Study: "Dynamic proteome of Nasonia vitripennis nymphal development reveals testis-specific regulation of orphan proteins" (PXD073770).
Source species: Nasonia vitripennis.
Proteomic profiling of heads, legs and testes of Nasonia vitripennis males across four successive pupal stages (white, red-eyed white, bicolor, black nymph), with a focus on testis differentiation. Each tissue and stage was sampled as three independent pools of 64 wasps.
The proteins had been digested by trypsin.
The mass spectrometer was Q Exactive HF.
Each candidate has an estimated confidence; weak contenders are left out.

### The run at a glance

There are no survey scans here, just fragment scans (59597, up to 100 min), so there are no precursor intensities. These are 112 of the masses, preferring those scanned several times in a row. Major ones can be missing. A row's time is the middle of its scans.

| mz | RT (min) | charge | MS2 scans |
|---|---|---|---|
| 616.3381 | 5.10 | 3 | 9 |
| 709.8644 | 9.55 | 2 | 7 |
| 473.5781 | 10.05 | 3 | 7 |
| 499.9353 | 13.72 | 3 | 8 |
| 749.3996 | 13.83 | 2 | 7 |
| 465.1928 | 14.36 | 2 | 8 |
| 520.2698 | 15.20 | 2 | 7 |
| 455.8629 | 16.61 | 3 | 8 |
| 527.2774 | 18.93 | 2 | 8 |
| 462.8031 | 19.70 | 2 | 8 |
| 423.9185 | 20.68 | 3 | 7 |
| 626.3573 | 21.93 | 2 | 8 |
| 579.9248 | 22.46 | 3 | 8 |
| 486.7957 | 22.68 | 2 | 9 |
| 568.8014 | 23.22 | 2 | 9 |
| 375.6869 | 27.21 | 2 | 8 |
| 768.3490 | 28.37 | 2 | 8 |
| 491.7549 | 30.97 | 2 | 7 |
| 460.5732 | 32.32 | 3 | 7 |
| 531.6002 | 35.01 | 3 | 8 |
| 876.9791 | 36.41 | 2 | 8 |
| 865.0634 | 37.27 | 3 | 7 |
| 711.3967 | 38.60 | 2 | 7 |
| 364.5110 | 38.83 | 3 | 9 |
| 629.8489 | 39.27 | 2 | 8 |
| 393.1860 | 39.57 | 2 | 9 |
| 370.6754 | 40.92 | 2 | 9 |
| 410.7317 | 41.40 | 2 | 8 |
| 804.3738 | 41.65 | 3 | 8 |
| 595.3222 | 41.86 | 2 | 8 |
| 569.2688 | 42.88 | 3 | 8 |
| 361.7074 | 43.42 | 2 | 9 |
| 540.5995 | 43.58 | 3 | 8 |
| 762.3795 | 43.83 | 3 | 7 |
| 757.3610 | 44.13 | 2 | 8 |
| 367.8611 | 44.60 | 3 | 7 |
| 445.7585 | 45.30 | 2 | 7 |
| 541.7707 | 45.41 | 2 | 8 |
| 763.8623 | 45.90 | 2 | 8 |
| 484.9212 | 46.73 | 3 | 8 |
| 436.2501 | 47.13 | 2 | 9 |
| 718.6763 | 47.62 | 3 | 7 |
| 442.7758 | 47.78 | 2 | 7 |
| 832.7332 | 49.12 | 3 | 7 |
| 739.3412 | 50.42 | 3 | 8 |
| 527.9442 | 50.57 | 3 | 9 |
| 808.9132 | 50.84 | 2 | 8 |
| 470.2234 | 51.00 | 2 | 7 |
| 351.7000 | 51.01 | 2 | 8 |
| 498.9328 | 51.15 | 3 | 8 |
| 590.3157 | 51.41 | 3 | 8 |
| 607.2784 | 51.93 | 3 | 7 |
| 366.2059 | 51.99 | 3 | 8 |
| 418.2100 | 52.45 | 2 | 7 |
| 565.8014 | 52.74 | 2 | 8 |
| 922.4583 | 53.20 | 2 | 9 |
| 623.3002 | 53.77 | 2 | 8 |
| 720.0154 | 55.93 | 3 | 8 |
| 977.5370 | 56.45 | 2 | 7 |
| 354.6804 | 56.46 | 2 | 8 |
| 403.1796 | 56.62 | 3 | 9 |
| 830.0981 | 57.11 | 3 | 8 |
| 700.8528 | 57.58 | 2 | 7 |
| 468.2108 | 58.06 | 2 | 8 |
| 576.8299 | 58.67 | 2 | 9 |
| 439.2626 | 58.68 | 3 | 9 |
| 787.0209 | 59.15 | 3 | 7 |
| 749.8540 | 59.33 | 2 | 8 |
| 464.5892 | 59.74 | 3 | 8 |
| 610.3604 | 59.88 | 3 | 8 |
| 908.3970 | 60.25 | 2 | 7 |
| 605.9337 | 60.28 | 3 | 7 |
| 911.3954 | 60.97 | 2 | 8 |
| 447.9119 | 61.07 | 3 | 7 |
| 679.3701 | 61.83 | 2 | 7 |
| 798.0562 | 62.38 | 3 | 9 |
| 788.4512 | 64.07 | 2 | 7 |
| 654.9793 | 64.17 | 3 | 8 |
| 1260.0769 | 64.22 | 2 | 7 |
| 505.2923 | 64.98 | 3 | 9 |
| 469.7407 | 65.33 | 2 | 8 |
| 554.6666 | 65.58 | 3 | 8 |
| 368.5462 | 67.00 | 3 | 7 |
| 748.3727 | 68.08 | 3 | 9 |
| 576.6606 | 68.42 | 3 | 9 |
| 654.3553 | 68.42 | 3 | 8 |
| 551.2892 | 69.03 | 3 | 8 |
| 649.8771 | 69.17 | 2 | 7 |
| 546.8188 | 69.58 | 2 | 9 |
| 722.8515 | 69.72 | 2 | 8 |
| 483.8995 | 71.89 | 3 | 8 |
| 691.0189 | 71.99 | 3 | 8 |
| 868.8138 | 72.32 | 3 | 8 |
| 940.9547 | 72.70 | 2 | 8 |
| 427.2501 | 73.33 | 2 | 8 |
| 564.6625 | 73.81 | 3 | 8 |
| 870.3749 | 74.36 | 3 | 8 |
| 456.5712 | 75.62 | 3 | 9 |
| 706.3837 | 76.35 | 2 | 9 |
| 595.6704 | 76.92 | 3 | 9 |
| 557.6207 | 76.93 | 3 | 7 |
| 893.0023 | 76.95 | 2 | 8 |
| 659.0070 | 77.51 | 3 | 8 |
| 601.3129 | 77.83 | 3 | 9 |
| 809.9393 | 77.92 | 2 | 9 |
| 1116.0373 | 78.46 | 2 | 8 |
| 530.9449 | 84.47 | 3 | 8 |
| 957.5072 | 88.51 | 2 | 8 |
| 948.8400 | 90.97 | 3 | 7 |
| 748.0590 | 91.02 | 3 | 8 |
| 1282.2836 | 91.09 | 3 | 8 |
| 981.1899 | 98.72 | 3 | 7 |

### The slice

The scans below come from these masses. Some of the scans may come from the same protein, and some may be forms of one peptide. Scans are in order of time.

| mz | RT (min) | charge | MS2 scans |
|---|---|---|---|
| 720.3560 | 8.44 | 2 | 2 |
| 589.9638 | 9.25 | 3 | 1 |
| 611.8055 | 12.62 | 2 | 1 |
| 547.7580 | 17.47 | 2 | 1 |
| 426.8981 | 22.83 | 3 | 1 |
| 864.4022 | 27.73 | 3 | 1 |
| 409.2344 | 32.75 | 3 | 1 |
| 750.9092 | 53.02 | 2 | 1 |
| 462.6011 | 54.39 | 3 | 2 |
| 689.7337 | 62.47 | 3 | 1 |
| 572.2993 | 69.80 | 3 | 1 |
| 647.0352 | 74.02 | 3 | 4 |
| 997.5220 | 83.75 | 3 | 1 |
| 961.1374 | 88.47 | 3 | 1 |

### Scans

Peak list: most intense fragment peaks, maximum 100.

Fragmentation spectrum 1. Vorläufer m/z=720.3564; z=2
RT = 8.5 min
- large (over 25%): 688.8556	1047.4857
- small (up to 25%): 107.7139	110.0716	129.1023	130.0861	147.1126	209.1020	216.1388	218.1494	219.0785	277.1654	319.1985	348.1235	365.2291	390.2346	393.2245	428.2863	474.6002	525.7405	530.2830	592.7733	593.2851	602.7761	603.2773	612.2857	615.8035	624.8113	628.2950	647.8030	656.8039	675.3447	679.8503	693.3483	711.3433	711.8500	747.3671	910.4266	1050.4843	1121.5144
Matches:
  IAAHHYENNATAK (prob. 99%)
Source protein: glutathione transferase (100117248, A0A7M7H2A7)
Peak labels: y1 (147.1126) | y2 (218.1494) | y3 (319.1985) | y4 (390.2346) | y7 (747.3671) | y8 (910.4266) | y9 (1047.4857) | y10++ (592.7733) | y11++ (628.2950) | b4 (393.2245) | b5 (530.2830) | b6 (693.3483) | b9 (1050.4843) | b9++ (525.7405) | b10 (1121.5144) | y1-H2O (129.1023) | y1-NH3 (130.0861) | b11-H2O++ (602.7761) | a4 (365.2291) | precursor-H2O++ (711.3433) | internal-AH (209.1020) | imm H (110.0716) | b11-H2O++ M+1 (603.2773)

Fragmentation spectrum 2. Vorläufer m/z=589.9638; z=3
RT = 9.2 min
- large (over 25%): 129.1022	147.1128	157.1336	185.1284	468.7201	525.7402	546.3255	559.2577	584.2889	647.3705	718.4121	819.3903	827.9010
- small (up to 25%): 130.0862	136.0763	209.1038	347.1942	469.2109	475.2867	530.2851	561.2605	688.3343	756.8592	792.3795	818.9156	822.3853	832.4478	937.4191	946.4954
Against scan 1, this peptide measures about 328.17 Da heavier. Recurring here: scan 1's b5, b9++ and y1. Moved by the same mass, divided by the ion's charge: that scan's y2 to 546.3255 (y5 here), y3 to 647.3705 (y6 here), y4 to 718.4121 (y7 here), y10++ to 756.8592 (y13++ here), y11++ to 792.3795 (y14++ here).
Matches:
  IAAHHYENNATAKAEK (prob. 99%)
Source protein: glutathione transferase (100117248, A0A7M7H2A7)
Peak labels: y1 (147.1128) | y3 (347.1942) | y4 (475.2867) | y5 (546.3255) | y6 (647.3705) | y7 (718.4121) | y8 (832.4478) | y9 (946.4954) | y12++ (688.3343) | y13++ (756.8592) | y14++ (792.3795) | y15++ (827.9010) | b2 (185.1284) | b5 (530.2851) | b7 (822.3853) | b8++ (468.7201) | b9++ (525.7402) | b10++ (561.2605) | y1-H2O (129.1022) | y1-NH3 (130.0862) | y15-NH3++ (819.3903) | a2 (157.1336) | precursor-NH3+++ (584.2889) | internal-AH (209.1038) | imm Y (136.0763)

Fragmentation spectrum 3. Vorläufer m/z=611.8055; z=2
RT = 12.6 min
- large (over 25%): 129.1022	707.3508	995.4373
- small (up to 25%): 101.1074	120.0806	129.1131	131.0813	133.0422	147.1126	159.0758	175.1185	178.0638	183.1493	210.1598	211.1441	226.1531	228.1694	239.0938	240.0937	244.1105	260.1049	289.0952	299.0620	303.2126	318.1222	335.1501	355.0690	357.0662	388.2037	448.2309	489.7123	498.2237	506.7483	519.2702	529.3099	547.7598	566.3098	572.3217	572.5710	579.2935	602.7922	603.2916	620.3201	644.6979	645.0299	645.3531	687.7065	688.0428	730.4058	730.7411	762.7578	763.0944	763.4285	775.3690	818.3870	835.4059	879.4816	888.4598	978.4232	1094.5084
Matches:
  KVC[+57.0215]QSTAIC[+57.0215]R (prob. 99%)
Source protein: glutathione transferase (100117248, A0A7M7H2A7)
Peak labels: y1 (175.1185) | y2 (335.1501) | y3 (448.2309) | y4 (519.2702) | y5 (620.3201) | y6 (707.3508) | y7 (835.4059) | y8 (995.4373) | y8++ (498.2237) | y9 (1094.5084) | y9++ (547.7598) | b2 (228.1694) | b3 (388.2037) | b5 (603.2916) | b7 (775.3690) | b8 (888.4598) | y2-NH3 (318.1222) | y7-NH3 (818.3870) | y8-NH3 (978.4232) | y8-NH3++ (489.7123) | b2-H2O (210.1598) | b2-NH3 (211.1441) | a1 (101.1074) | precursor-H2O++ (602.7922) | internal-VC[+57.0215] (260.1049) | internal-C[+57.0215]Q (289.0952) | imm R (129.1131) | imm C(cam) (133.0422)

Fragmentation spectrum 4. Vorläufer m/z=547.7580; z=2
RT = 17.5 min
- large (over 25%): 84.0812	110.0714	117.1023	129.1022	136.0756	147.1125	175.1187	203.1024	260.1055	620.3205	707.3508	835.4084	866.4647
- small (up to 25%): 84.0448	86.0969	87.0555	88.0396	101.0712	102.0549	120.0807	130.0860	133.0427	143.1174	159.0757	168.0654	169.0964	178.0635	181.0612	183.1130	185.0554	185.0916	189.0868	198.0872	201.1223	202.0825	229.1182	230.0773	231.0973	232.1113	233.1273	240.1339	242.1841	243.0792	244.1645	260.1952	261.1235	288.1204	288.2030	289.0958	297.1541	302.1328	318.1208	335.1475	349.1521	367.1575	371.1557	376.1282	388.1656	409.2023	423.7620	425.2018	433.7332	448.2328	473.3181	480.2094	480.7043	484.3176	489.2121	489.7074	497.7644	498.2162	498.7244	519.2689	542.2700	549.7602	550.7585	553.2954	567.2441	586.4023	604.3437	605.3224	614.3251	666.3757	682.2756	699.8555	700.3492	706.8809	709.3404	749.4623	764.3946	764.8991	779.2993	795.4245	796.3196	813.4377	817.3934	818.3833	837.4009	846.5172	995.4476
Against scan 3, this peptide measures about 128.10 Da lighter. The peaks in common include that scan's y2, y3, y4, y5, y6, y7, y8 and y8++. Moved by the same mass: that scan's b3 to 260.1055 (b2 here).
Matches:
  VC[+57.0215]QSTAIC[+57.0215]R (prob. 99%)
Source protein: glutathione transferase (100117248, A0A7M7H2A7)
Peak labels: y1 (175.1187) | y2 (335.1475) | y3 (448.2328) | y4 (519.2689) | y5 (620.3205) | y6 (707.3508) | y7 (835.4084) | y8 (995.4476) | y8++ (498.2162) | b2 (260.1055) | b3 (388.1656) | y2-NH3 (318.1208) | y7-H2O (817.3934) | y7-NH3 (818.3833) | y7-H2O++ (409.2023) | y8-H2O++ (489.2121) | y8-NH3++ (489.7074) | a2 (232.1113) | internal-C[+57.0215]QS (376.1282) | imm Q-NH3 (84.0448) | imm L/I (86.0969) | imm Q (101.0712) | imm C(cam) (133.0427)

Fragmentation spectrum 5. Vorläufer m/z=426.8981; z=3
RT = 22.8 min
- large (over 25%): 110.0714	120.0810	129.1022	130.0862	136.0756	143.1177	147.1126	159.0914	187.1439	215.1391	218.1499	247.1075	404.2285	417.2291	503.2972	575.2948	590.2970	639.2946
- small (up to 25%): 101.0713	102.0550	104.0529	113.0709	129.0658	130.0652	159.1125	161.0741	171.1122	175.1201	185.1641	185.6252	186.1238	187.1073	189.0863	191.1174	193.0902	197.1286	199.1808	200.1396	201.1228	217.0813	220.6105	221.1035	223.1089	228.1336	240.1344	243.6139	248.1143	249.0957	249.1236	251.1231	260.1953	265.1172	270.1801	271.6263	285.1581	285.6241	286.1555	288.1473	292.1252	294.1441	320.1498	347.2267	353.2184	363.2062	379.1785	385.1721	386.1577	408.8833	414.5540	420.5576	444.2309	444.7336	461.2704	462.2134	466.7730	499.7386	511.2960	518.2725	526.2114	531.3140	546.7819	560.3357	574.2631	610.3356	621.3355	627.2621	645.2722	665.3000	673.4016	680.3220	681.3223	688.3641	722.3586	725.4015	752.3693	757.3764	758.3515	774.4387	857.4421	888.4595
Matches: no reliable match

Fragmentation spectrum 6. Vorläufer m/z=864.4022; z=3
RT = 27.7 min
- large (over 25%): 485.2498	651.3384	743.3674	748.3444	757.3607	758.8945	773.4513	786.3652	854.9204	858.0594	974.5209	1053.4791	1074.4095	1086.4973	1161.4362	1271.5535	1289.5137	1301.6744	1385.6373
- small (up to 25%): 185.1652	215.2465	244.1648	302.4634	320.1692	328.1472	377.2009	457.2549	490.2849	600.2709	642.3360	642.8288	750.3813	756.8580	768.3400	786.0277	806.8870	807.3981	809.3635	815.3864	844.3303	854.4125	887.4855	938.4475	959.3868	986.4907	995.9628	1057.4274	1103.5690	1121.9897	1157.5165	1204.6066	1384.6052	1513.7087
Matches: not identified

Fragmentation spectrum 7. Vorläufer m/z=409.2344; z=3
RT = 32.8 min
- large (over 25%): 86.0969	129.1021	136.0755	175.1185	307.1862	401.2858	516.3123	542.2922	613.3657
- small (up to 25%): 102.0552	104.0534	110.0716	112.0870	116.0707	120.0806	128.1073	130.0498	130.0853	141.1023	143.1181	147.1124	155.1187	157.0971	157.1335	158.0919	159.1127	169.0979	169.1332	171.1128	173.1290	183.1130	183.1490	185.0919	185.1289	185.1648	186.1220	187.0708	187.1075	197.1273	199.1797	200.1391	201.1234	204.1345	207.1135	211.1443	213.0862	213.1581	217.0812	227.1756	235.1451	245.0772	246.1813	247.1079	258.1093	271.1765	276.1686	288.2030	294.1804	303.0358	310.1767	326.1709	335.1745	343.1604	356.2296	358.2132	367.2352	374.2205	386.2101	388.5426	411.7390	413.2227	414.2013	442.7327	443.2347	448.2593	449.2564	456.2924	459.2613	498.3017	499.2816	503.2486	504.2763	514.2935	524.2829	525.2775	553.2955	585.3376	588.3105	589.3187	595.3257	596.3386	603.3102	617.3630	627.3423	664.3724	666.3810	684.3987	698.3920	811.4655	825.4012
Matches:
  KAGVGEAPDIIR (prob. 99%)
Source protein: Arginase (A0A7M7GBS9)
Peak labels: y1 (175.1185) | y2 (288.2030) | y3 (401.2858) | y4 (516.3123) | y5 (613.3657) | y5++ (307.1862) | y6 (684.3987) | b2 (200.1391) | b4 (356.2296) | b6 (542.2922) | b9 (825.4012) | y1-NH3 (158.0919) | y2-NH3 (271.1765) | y4-H2O (498.3017) | y4-NH3 (499.2816) | y5-NH3 (596.3386) | b2-NH3 (183.1130) | b3-H2O++ (120.0806) | b6-H2O (524.2829) | a6 (514.2935) | internal-GV-CO (129.1021) | internal-AP-CO (141.1023) | internal-GV (157.0971) | internal-AP (169.0979) | internal-PD-CO (185.0919) | internal-GE (187.0708) | internal-II-CO (199.1797) | internal-PD (213.0862) | internal-II (227.1756) | internal-GEA (258.1093) | internal-PDI (326.1709) | internal-GVGE (343.1604) | imm L/I (86.0969) | imm E (102.0552) | imm R-NH3 (112.0870)

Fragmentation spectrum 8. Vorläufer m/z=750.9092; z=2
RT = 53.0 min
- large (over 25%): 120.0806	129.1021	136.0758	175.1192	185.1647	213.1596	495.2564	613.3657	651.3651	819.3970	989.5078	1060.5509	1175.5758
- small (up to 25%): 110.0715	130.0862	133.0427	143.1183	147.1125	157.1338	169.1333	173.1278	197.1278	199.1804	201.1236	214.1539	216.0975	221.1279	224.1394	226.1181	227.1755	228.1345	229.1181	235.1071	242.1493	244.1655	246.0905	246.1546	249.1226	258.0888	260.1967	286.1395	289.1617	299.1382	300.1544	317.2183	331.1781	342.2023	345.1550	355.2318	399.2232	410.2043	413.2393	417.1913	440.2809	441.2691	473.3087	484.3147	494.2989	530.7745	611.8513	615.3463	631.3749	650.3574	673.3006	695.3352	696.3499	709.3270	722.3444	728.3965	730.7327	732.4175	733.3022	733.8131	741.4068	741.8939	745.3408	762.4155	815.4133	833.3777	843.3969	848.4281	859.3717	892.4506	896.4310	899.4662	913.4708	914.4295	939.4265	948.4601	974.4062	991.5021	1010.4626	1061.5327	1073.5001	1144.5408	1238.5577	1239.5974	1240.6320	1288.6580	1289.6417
Matches:
  VLLDAPC[+57.0215]TGTGVVAK (prob. 99%)
Source protein: SAM-dependent MTase RsmB/NOP-type domain-containing protein (A0A7M7G9R1)
Peak labels: y1 (147.1125) | y3 (317.2183) | y5 (473.3087) | y7 (631.3749) | y8 (732.4175) | y9 (892.4506) | y10 (989.5078) | y10++ (495.2564) | y11 (1060.5509) | y11++ (530.7745) | y12 (1175.5758) | y13 (1288.6580) | b2 (213.1596) | b4 (441.2691) | y1-H2O (129.1021) | y1-NH3 (130.0862) | y2-NH3 (201.1236) | y7-H2O (613.3657) | b5-H2O (494.2989) | a2 (185.1647) | precursor-H2O++ (741.8939) | internal-GTG (216.0975) | internal-LDA (300.1544) | internal-LLD (342.2023) | internal-LLDA (413.2393) | imm C(cam) (133.0427)

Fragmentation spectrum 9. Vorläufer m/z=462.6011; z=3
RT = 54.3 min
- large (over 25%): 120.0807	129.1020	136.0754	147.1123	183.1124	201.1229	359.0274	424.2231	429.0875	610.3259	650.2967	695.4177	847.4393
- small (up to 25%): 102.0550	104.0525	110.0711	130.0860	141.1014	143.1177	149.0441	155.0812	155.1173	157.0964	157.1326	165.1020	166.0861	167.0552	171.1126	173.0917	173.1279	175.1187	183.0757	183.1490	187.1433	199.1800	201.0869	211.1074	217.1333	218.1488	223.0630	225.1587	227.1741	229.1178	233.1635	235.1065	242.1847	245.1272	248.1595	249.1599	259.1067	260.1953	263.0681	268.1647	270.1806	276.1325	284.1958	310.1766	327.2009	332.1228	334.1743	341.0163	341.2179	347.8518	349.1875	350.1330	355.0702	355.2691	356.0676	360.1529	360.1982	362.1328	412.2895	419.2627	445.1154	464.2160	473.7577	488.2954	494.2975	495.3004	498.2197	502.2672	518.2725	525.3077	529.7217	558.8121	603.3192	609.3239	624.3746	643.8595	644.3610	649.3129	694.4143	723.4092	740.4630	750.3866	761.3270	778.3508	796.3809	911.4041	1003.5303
Matches:
  VGIIGVPFDKGQR (prob. 99%)
Source protein: Arginase (A0A7M7GBS9)
Peak labels: y1 (175.1187) | y3 (360.1982) | y4 (488.2954) | y5 (603.3192) | y6 (750.3866) | y7 (847.4393) | y7++ (424.2231) | y8++ (473.7577) | y9 (1003.5303) | y9++ (502.2672) | y10++ (558.8121) | y12++ (643.8595) | b2 (157.0964) | b3 (270.1806) | a2 (129.1020) | a3 (242.1847) | internal-GII (284.1958) | internal-GIIG (341.2179) | internal-PFD (360.1529) | imm F (120.0807) | y12++ M+1 (644.3610)

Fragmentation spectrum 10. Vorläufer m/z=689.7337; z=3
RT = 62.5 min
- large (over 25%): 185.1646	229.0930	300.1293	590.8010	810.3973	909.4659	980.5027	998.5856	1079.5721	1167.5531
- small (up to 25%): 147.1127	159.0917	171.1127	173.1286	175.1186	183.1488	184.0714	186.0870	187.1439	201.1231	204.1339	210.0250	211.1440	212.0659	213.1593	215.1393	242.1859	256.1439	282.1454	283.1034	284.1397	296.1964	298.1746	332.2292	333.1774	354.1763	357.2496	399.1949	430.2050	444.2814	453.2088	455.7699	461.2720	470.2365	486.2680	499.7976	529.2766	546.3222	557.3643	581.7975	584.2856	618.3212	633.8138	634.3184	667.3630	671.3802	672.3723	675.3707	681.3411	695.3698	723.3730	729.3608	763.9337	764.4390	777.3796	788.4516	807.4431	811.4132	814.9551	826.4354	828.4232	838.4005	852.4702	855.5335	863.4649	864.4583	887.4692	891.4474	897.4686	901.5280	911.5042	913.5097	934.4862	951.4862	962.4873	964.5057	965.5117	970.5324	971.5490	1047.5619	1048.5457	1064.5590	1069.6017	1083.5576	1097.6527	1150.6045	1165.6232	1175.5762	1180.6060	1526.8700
Matches:
  IKPTTPFGQVPILEVDGKK (prob. 99%)
Source protein: glutathione transferase (100117248, A0A7M7H2A7)
Peak labels: y1 (147.1127) | y3 (332.2292) | y5 (546.3222) | y6 (675.3707) | y7 (788.4516) | y8 (901.5280) | y9 (998.5856) | y9++ (499.7976) | y10 (1097.6527) | y14 (1526.8700) | y14++ (763.9337) | y17++ (913.5097) | b2 (242.1859) | b9 (970.5324) | b10 (1069.6017) | y14++ M+1 (764.4390)
Another precursor seems to contribute: TLTIIDTGIGM[+15.9949]TK/2 at m/z 690.38, with b2 (215.1393) | y7 (723.3730) | y8 (838.4005) | y9 (951.4862) | y10 (1064.5590)

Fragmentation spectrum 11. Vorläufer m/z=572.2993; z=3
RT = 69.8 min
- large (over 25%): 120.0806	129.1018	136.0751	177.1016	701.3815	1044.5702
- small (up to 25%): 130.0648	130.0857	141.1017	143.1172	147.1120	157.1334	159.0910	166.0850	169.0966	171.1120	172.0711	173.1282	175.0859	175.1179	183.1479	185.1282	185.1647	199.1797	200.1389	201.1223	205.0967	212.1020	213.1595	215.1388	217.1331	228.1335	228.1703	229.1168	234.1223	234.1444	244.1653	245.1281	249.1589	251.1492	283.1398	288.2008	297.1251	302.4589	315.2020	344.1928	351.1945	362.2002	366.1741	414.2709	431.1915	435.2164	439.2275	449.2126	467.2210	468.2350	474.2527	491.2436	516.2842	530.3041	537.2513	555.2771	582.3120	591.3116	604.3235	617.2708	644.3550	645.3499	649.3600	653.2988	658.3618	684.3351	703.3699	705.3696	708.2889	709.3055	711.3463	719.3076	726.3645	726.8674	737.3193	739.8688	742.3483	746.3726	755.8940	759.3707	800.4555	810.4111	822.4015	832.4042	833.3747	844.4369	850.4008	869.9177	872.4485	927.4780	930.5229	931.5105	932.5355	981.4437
Matches:
  GFTDIHPFVPLEQSK (prob. 99%)
Source protein: Glycine cleavage system P protein (A0A7M7QBA4)
Peak labels: y1 (147.1120) | y2 (234.1444) | y3 (362.2002) | y4 (491.2436) | y5 (604.3235) | y6 (701.3815) | y6++ (351.1945) | y7 (800.4555) | y9 (1044.5702) | y10++ (591.3116) | y12++ (705.3696) | y13++ (755.8940) | b2 (205.0967) | y1-H2O (129.1018) | y1-NH3 (130.0857) | y3-H2O (344.1928) | y10-H2O++ (582.3120) | b6-H2O (653.2988) | b8-H2O++ (449.2126) | a2 (177.1016) | internal-DIH (366.1741) | internal-TDIH (467.2210) | internal-PLEQS (555.2771) | imm F (120.0806)
Another precursor seems to contribute: VKPAFDWLDNGNALR/3 at m/z 572.63, with y1 (175.1179) | b2 (228.1703) | y2 (288.2008) | y5 (530.3041) | y7 (759.3707) | b7 (844.4369) | y8 (872.4485)

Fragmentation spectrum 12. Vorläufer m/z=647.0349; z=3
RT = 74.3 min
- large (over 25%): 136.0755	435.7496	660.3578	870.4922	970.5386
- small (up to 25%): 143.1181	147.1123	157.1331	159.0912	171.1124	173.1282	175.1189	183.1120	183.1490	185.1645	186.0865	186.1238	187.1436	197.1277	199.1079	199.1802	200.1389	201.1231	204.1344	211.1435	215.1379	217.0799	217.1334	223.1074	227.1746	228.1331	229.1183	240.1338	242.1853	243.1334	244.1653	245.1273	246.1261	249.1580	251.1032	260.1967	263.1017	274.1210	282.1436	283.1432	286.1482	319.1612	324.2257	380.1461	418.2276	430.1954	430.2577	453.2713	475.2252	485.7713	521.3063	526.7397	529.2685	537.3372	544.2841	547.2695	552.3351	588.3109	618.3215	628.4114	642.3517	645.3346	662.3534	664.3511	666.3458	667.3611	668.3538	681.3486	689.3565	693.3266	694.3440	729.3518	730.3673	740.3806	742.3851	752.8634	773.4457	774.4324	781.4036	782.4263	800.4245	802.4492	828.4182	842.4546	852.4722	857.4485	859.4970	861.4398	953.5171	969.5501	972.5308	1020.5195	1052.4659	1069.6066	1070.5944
Against scan 10, the neutral mass is about 128.10 Da lighter. Recurring here: that scan's b2, b9, b10 and y1. Shifted by that mass: scan 10's y3 to 204.1344 (y2 here), y5 to 418.2276 (y4 here), y6 to 547.2695 (y5 here), y7 to 660.3578 (y6 here), y8 to 773.4457 (y7 here).
Matches:
  IKPTTPFGQVPILEVDGK (prob. 99%)
Source protein: glutathione transferase (100117248, A0A7M7H2A7)
Peak labels: y1 (147.1123) | y2 (204.1344) | y3 (319.1612) | y4 (418.2276) | y5 (547.2695) | y6 (660.3578) | y7 (773.4457) | y8 (870.4922) | y8++ (435.7496) | y9 (969.5501) | b2 (242.1853) | b9 (970.5386) | b9++ (485.7713) | b10 (1069.6066) | y2-H2O (186.1238) | y5-H2O (529.2685) | y6-H2O (642.3517) | y8-H2O (852.4722) | b9-NH3 (953.5171) | b15-NH3++ (802.4492) | internal-PIL (324.2257) | internal-PILE (453.2713) | internal-PILEV (552.3351) | internal-PILEVD (667.3611)

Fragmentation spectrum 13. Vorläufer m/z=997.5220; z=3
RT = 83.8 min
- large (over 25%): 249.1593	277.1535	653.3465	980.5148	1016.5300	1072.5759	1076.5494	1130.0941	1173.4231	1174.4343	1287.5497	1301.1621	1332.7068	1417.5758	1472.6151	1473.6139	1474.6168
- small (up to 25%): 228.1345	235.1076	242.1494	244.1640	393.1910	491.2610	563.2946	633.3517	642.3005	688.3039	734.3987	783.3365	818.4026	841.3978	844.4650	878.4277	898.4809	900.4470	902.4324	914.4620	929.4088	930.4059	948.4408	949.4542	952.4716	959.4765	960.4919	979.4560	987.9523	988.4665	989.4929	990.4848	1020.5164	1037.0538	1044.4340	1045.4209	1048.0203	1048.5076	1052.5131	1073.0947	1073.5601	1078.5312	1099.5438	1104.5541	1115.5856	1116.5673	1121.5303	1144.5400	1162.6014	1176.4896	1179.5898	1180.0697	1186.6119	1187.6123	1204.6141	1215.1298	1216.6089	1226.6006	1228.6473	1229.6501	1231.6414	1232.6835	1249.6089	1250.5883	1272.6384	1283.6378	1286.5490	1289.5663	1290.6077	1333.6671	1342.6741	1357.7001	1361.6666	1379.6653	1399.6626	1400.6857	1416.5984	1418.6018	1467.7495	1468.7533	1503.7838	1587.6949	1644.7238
Matches:
  IYLGDGLDALGQSALGELKPTSIDESSLK (prob. 99%)
Source protein: Renin receptor (A0A7M7PZS5)
Peak labels: y5 (563.2946) | y10 (1076.5494) | y14 (1503.7838) | y16++ (844.4650) | y19++ (980.5148) | y20++ (1037.0538) | y21++ (1072.5759) | y22++ (1130.0941) | y23++ (1186.6119) | y24++ (1215.1298) | y25++ (1272.6384) | y26++ (1301.1621) | y27++ (1357.7001) | b2 (277.1535) | b12 (1216.6089) | y11-NH3 (1187.6123) | b9-H2O (900.4470) | a2 (249.1593) | internal-ALG (242.1494)

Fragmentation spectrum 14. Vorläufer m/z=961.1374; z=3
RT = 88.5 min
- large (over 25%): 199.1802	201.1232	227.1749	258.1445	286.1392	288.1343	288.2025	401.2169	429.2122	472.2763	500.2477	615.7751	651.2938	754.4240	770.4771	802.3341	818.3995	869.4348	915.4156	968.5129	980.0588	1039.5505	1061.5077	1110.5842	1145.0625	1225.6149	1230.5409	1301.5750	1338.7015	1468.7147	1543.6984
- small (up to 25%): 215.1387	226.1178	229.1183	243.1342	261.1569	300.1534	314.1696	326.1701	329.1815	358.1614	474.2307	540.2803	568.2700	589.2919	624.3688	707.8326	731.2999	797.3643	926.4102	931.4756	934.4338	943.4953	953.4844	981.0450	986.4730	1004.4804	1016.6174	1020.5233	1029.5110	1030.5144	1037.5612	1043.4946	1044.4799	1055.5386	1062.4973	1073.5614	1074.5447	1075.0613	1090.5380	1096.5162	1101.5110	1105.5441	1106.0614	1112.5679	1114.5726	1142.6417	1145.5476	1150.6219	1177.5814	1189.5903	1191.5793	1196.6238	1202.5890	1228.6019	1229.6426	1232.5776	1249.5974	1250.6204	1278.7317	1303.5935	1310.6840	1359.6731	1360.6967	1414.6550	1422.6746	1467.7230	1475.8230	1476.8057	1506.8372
Matches:
  [-17.0265]-QFGLAGKDDWEALEIDAAVDTIHDLR (prob. 99%)
Source protein: glutathione transferase (100117248, A0A7M7H2A7)
Peak labels: y2 (288.2025) | y4 (540.2803) | y6 (754.4240) | y7 (869.4348) | y8 (968.5129) | y9 (1039.5505) | y10 (1110.5842) | y11 (1225.6149) | y12 (1338.7015) | y13 (1467.7230) | y21++ (1191.5793) | b4 (429.2122) | b5 (500.2477) | b9 (915.4156) | b10 (1101.5110) | b11 (1230.5409) | b11++ (615.7751) | b12 (1301.5750) | b12++ (651.2938) | b13 (1414.6550) | b13++ (707.8326) | b14 (1543.6984) | a3 (288.1343) | a4 (401.2169) | internal-AVD (286.1392) | internal-IDA (300.1534) | internal-EAL (314.1696) | internal-EID (358.1614) | y13 M+1 (1468.7147)

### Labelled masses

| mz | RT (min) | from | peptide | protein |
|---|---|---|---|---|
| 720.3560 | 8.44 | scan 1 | IAAHHYENNATAK | glutathione transferase (A0A7M7H2A7) |
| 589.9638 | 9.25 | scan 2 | IAAHHYENNATAKAEK | glutathione transferase (A0A7M7H2A7) |
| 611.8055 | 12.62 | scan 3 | KVC[+57.0215]QSTAIC[+57.0215]R | glutathione transferase (A0A7M7H2A7) |
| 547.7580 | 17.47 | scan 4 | VC[+57.0215]QSTAIC[+57.0215]R | glutathione transferase (A0A7M7H2A7) |
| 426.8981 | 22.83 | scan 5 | not assigned | - |
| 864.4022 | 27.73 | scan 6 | not assigned | - |
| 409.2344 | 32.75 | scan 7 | KAGVGEAPDIIR | Arginase (A0A7M7GBS9) |
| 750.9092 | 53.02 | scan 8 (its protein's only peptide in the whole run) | VLLDAPC[+57.0215]TGTGVVAK | SAM-dependent MTase RsmB/NOP-type domain-containing protein (A0A7M7G9R1) (rests on one peptide) |
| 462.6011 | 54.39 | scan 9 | VGIIGVPFDKGQR | Arginase (A0A7M7GBS9) |
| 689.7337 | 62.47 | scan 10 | IKPTTPFGQVPILEVDGKK | glutathione transferase (A0A7M7H2A7) |
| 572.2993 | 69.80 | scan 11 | GFTDIHPFVPLEQSK | Glycine cleavage system P protein (A0A7M7QBA4) |
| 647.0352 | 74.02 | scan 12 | IKPTTPFGQVPILEVDGK | glutathione transferase (A0A7M7H2A7) |
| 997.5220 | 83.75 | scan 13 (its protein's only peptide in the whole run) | IYLGDGLDALGQSALGELKPTSIDESSLK | Renin receptor (A0A7M7PZS5) (rests on one peptide) |
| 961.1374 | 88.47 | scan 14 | [-17.0265]-QFGLAGKDDWEALEIDAAVDTIHDLR | glutathione transferase (A0A7M7H2A7) |

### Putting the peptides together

- Scans 1, 2, 3, 4, 10, 12 and 14: 7 peptides of glutathione transferase (100117248, A0A7M7H2A7). These scans cover residues 42-69, 74-99 and 102-117 of its 202 residues.
- Scans 7 and 9: 2 peptides of Arginase (A0A7M7GBS9). These scans cover residues 21-45 of its 336 residues.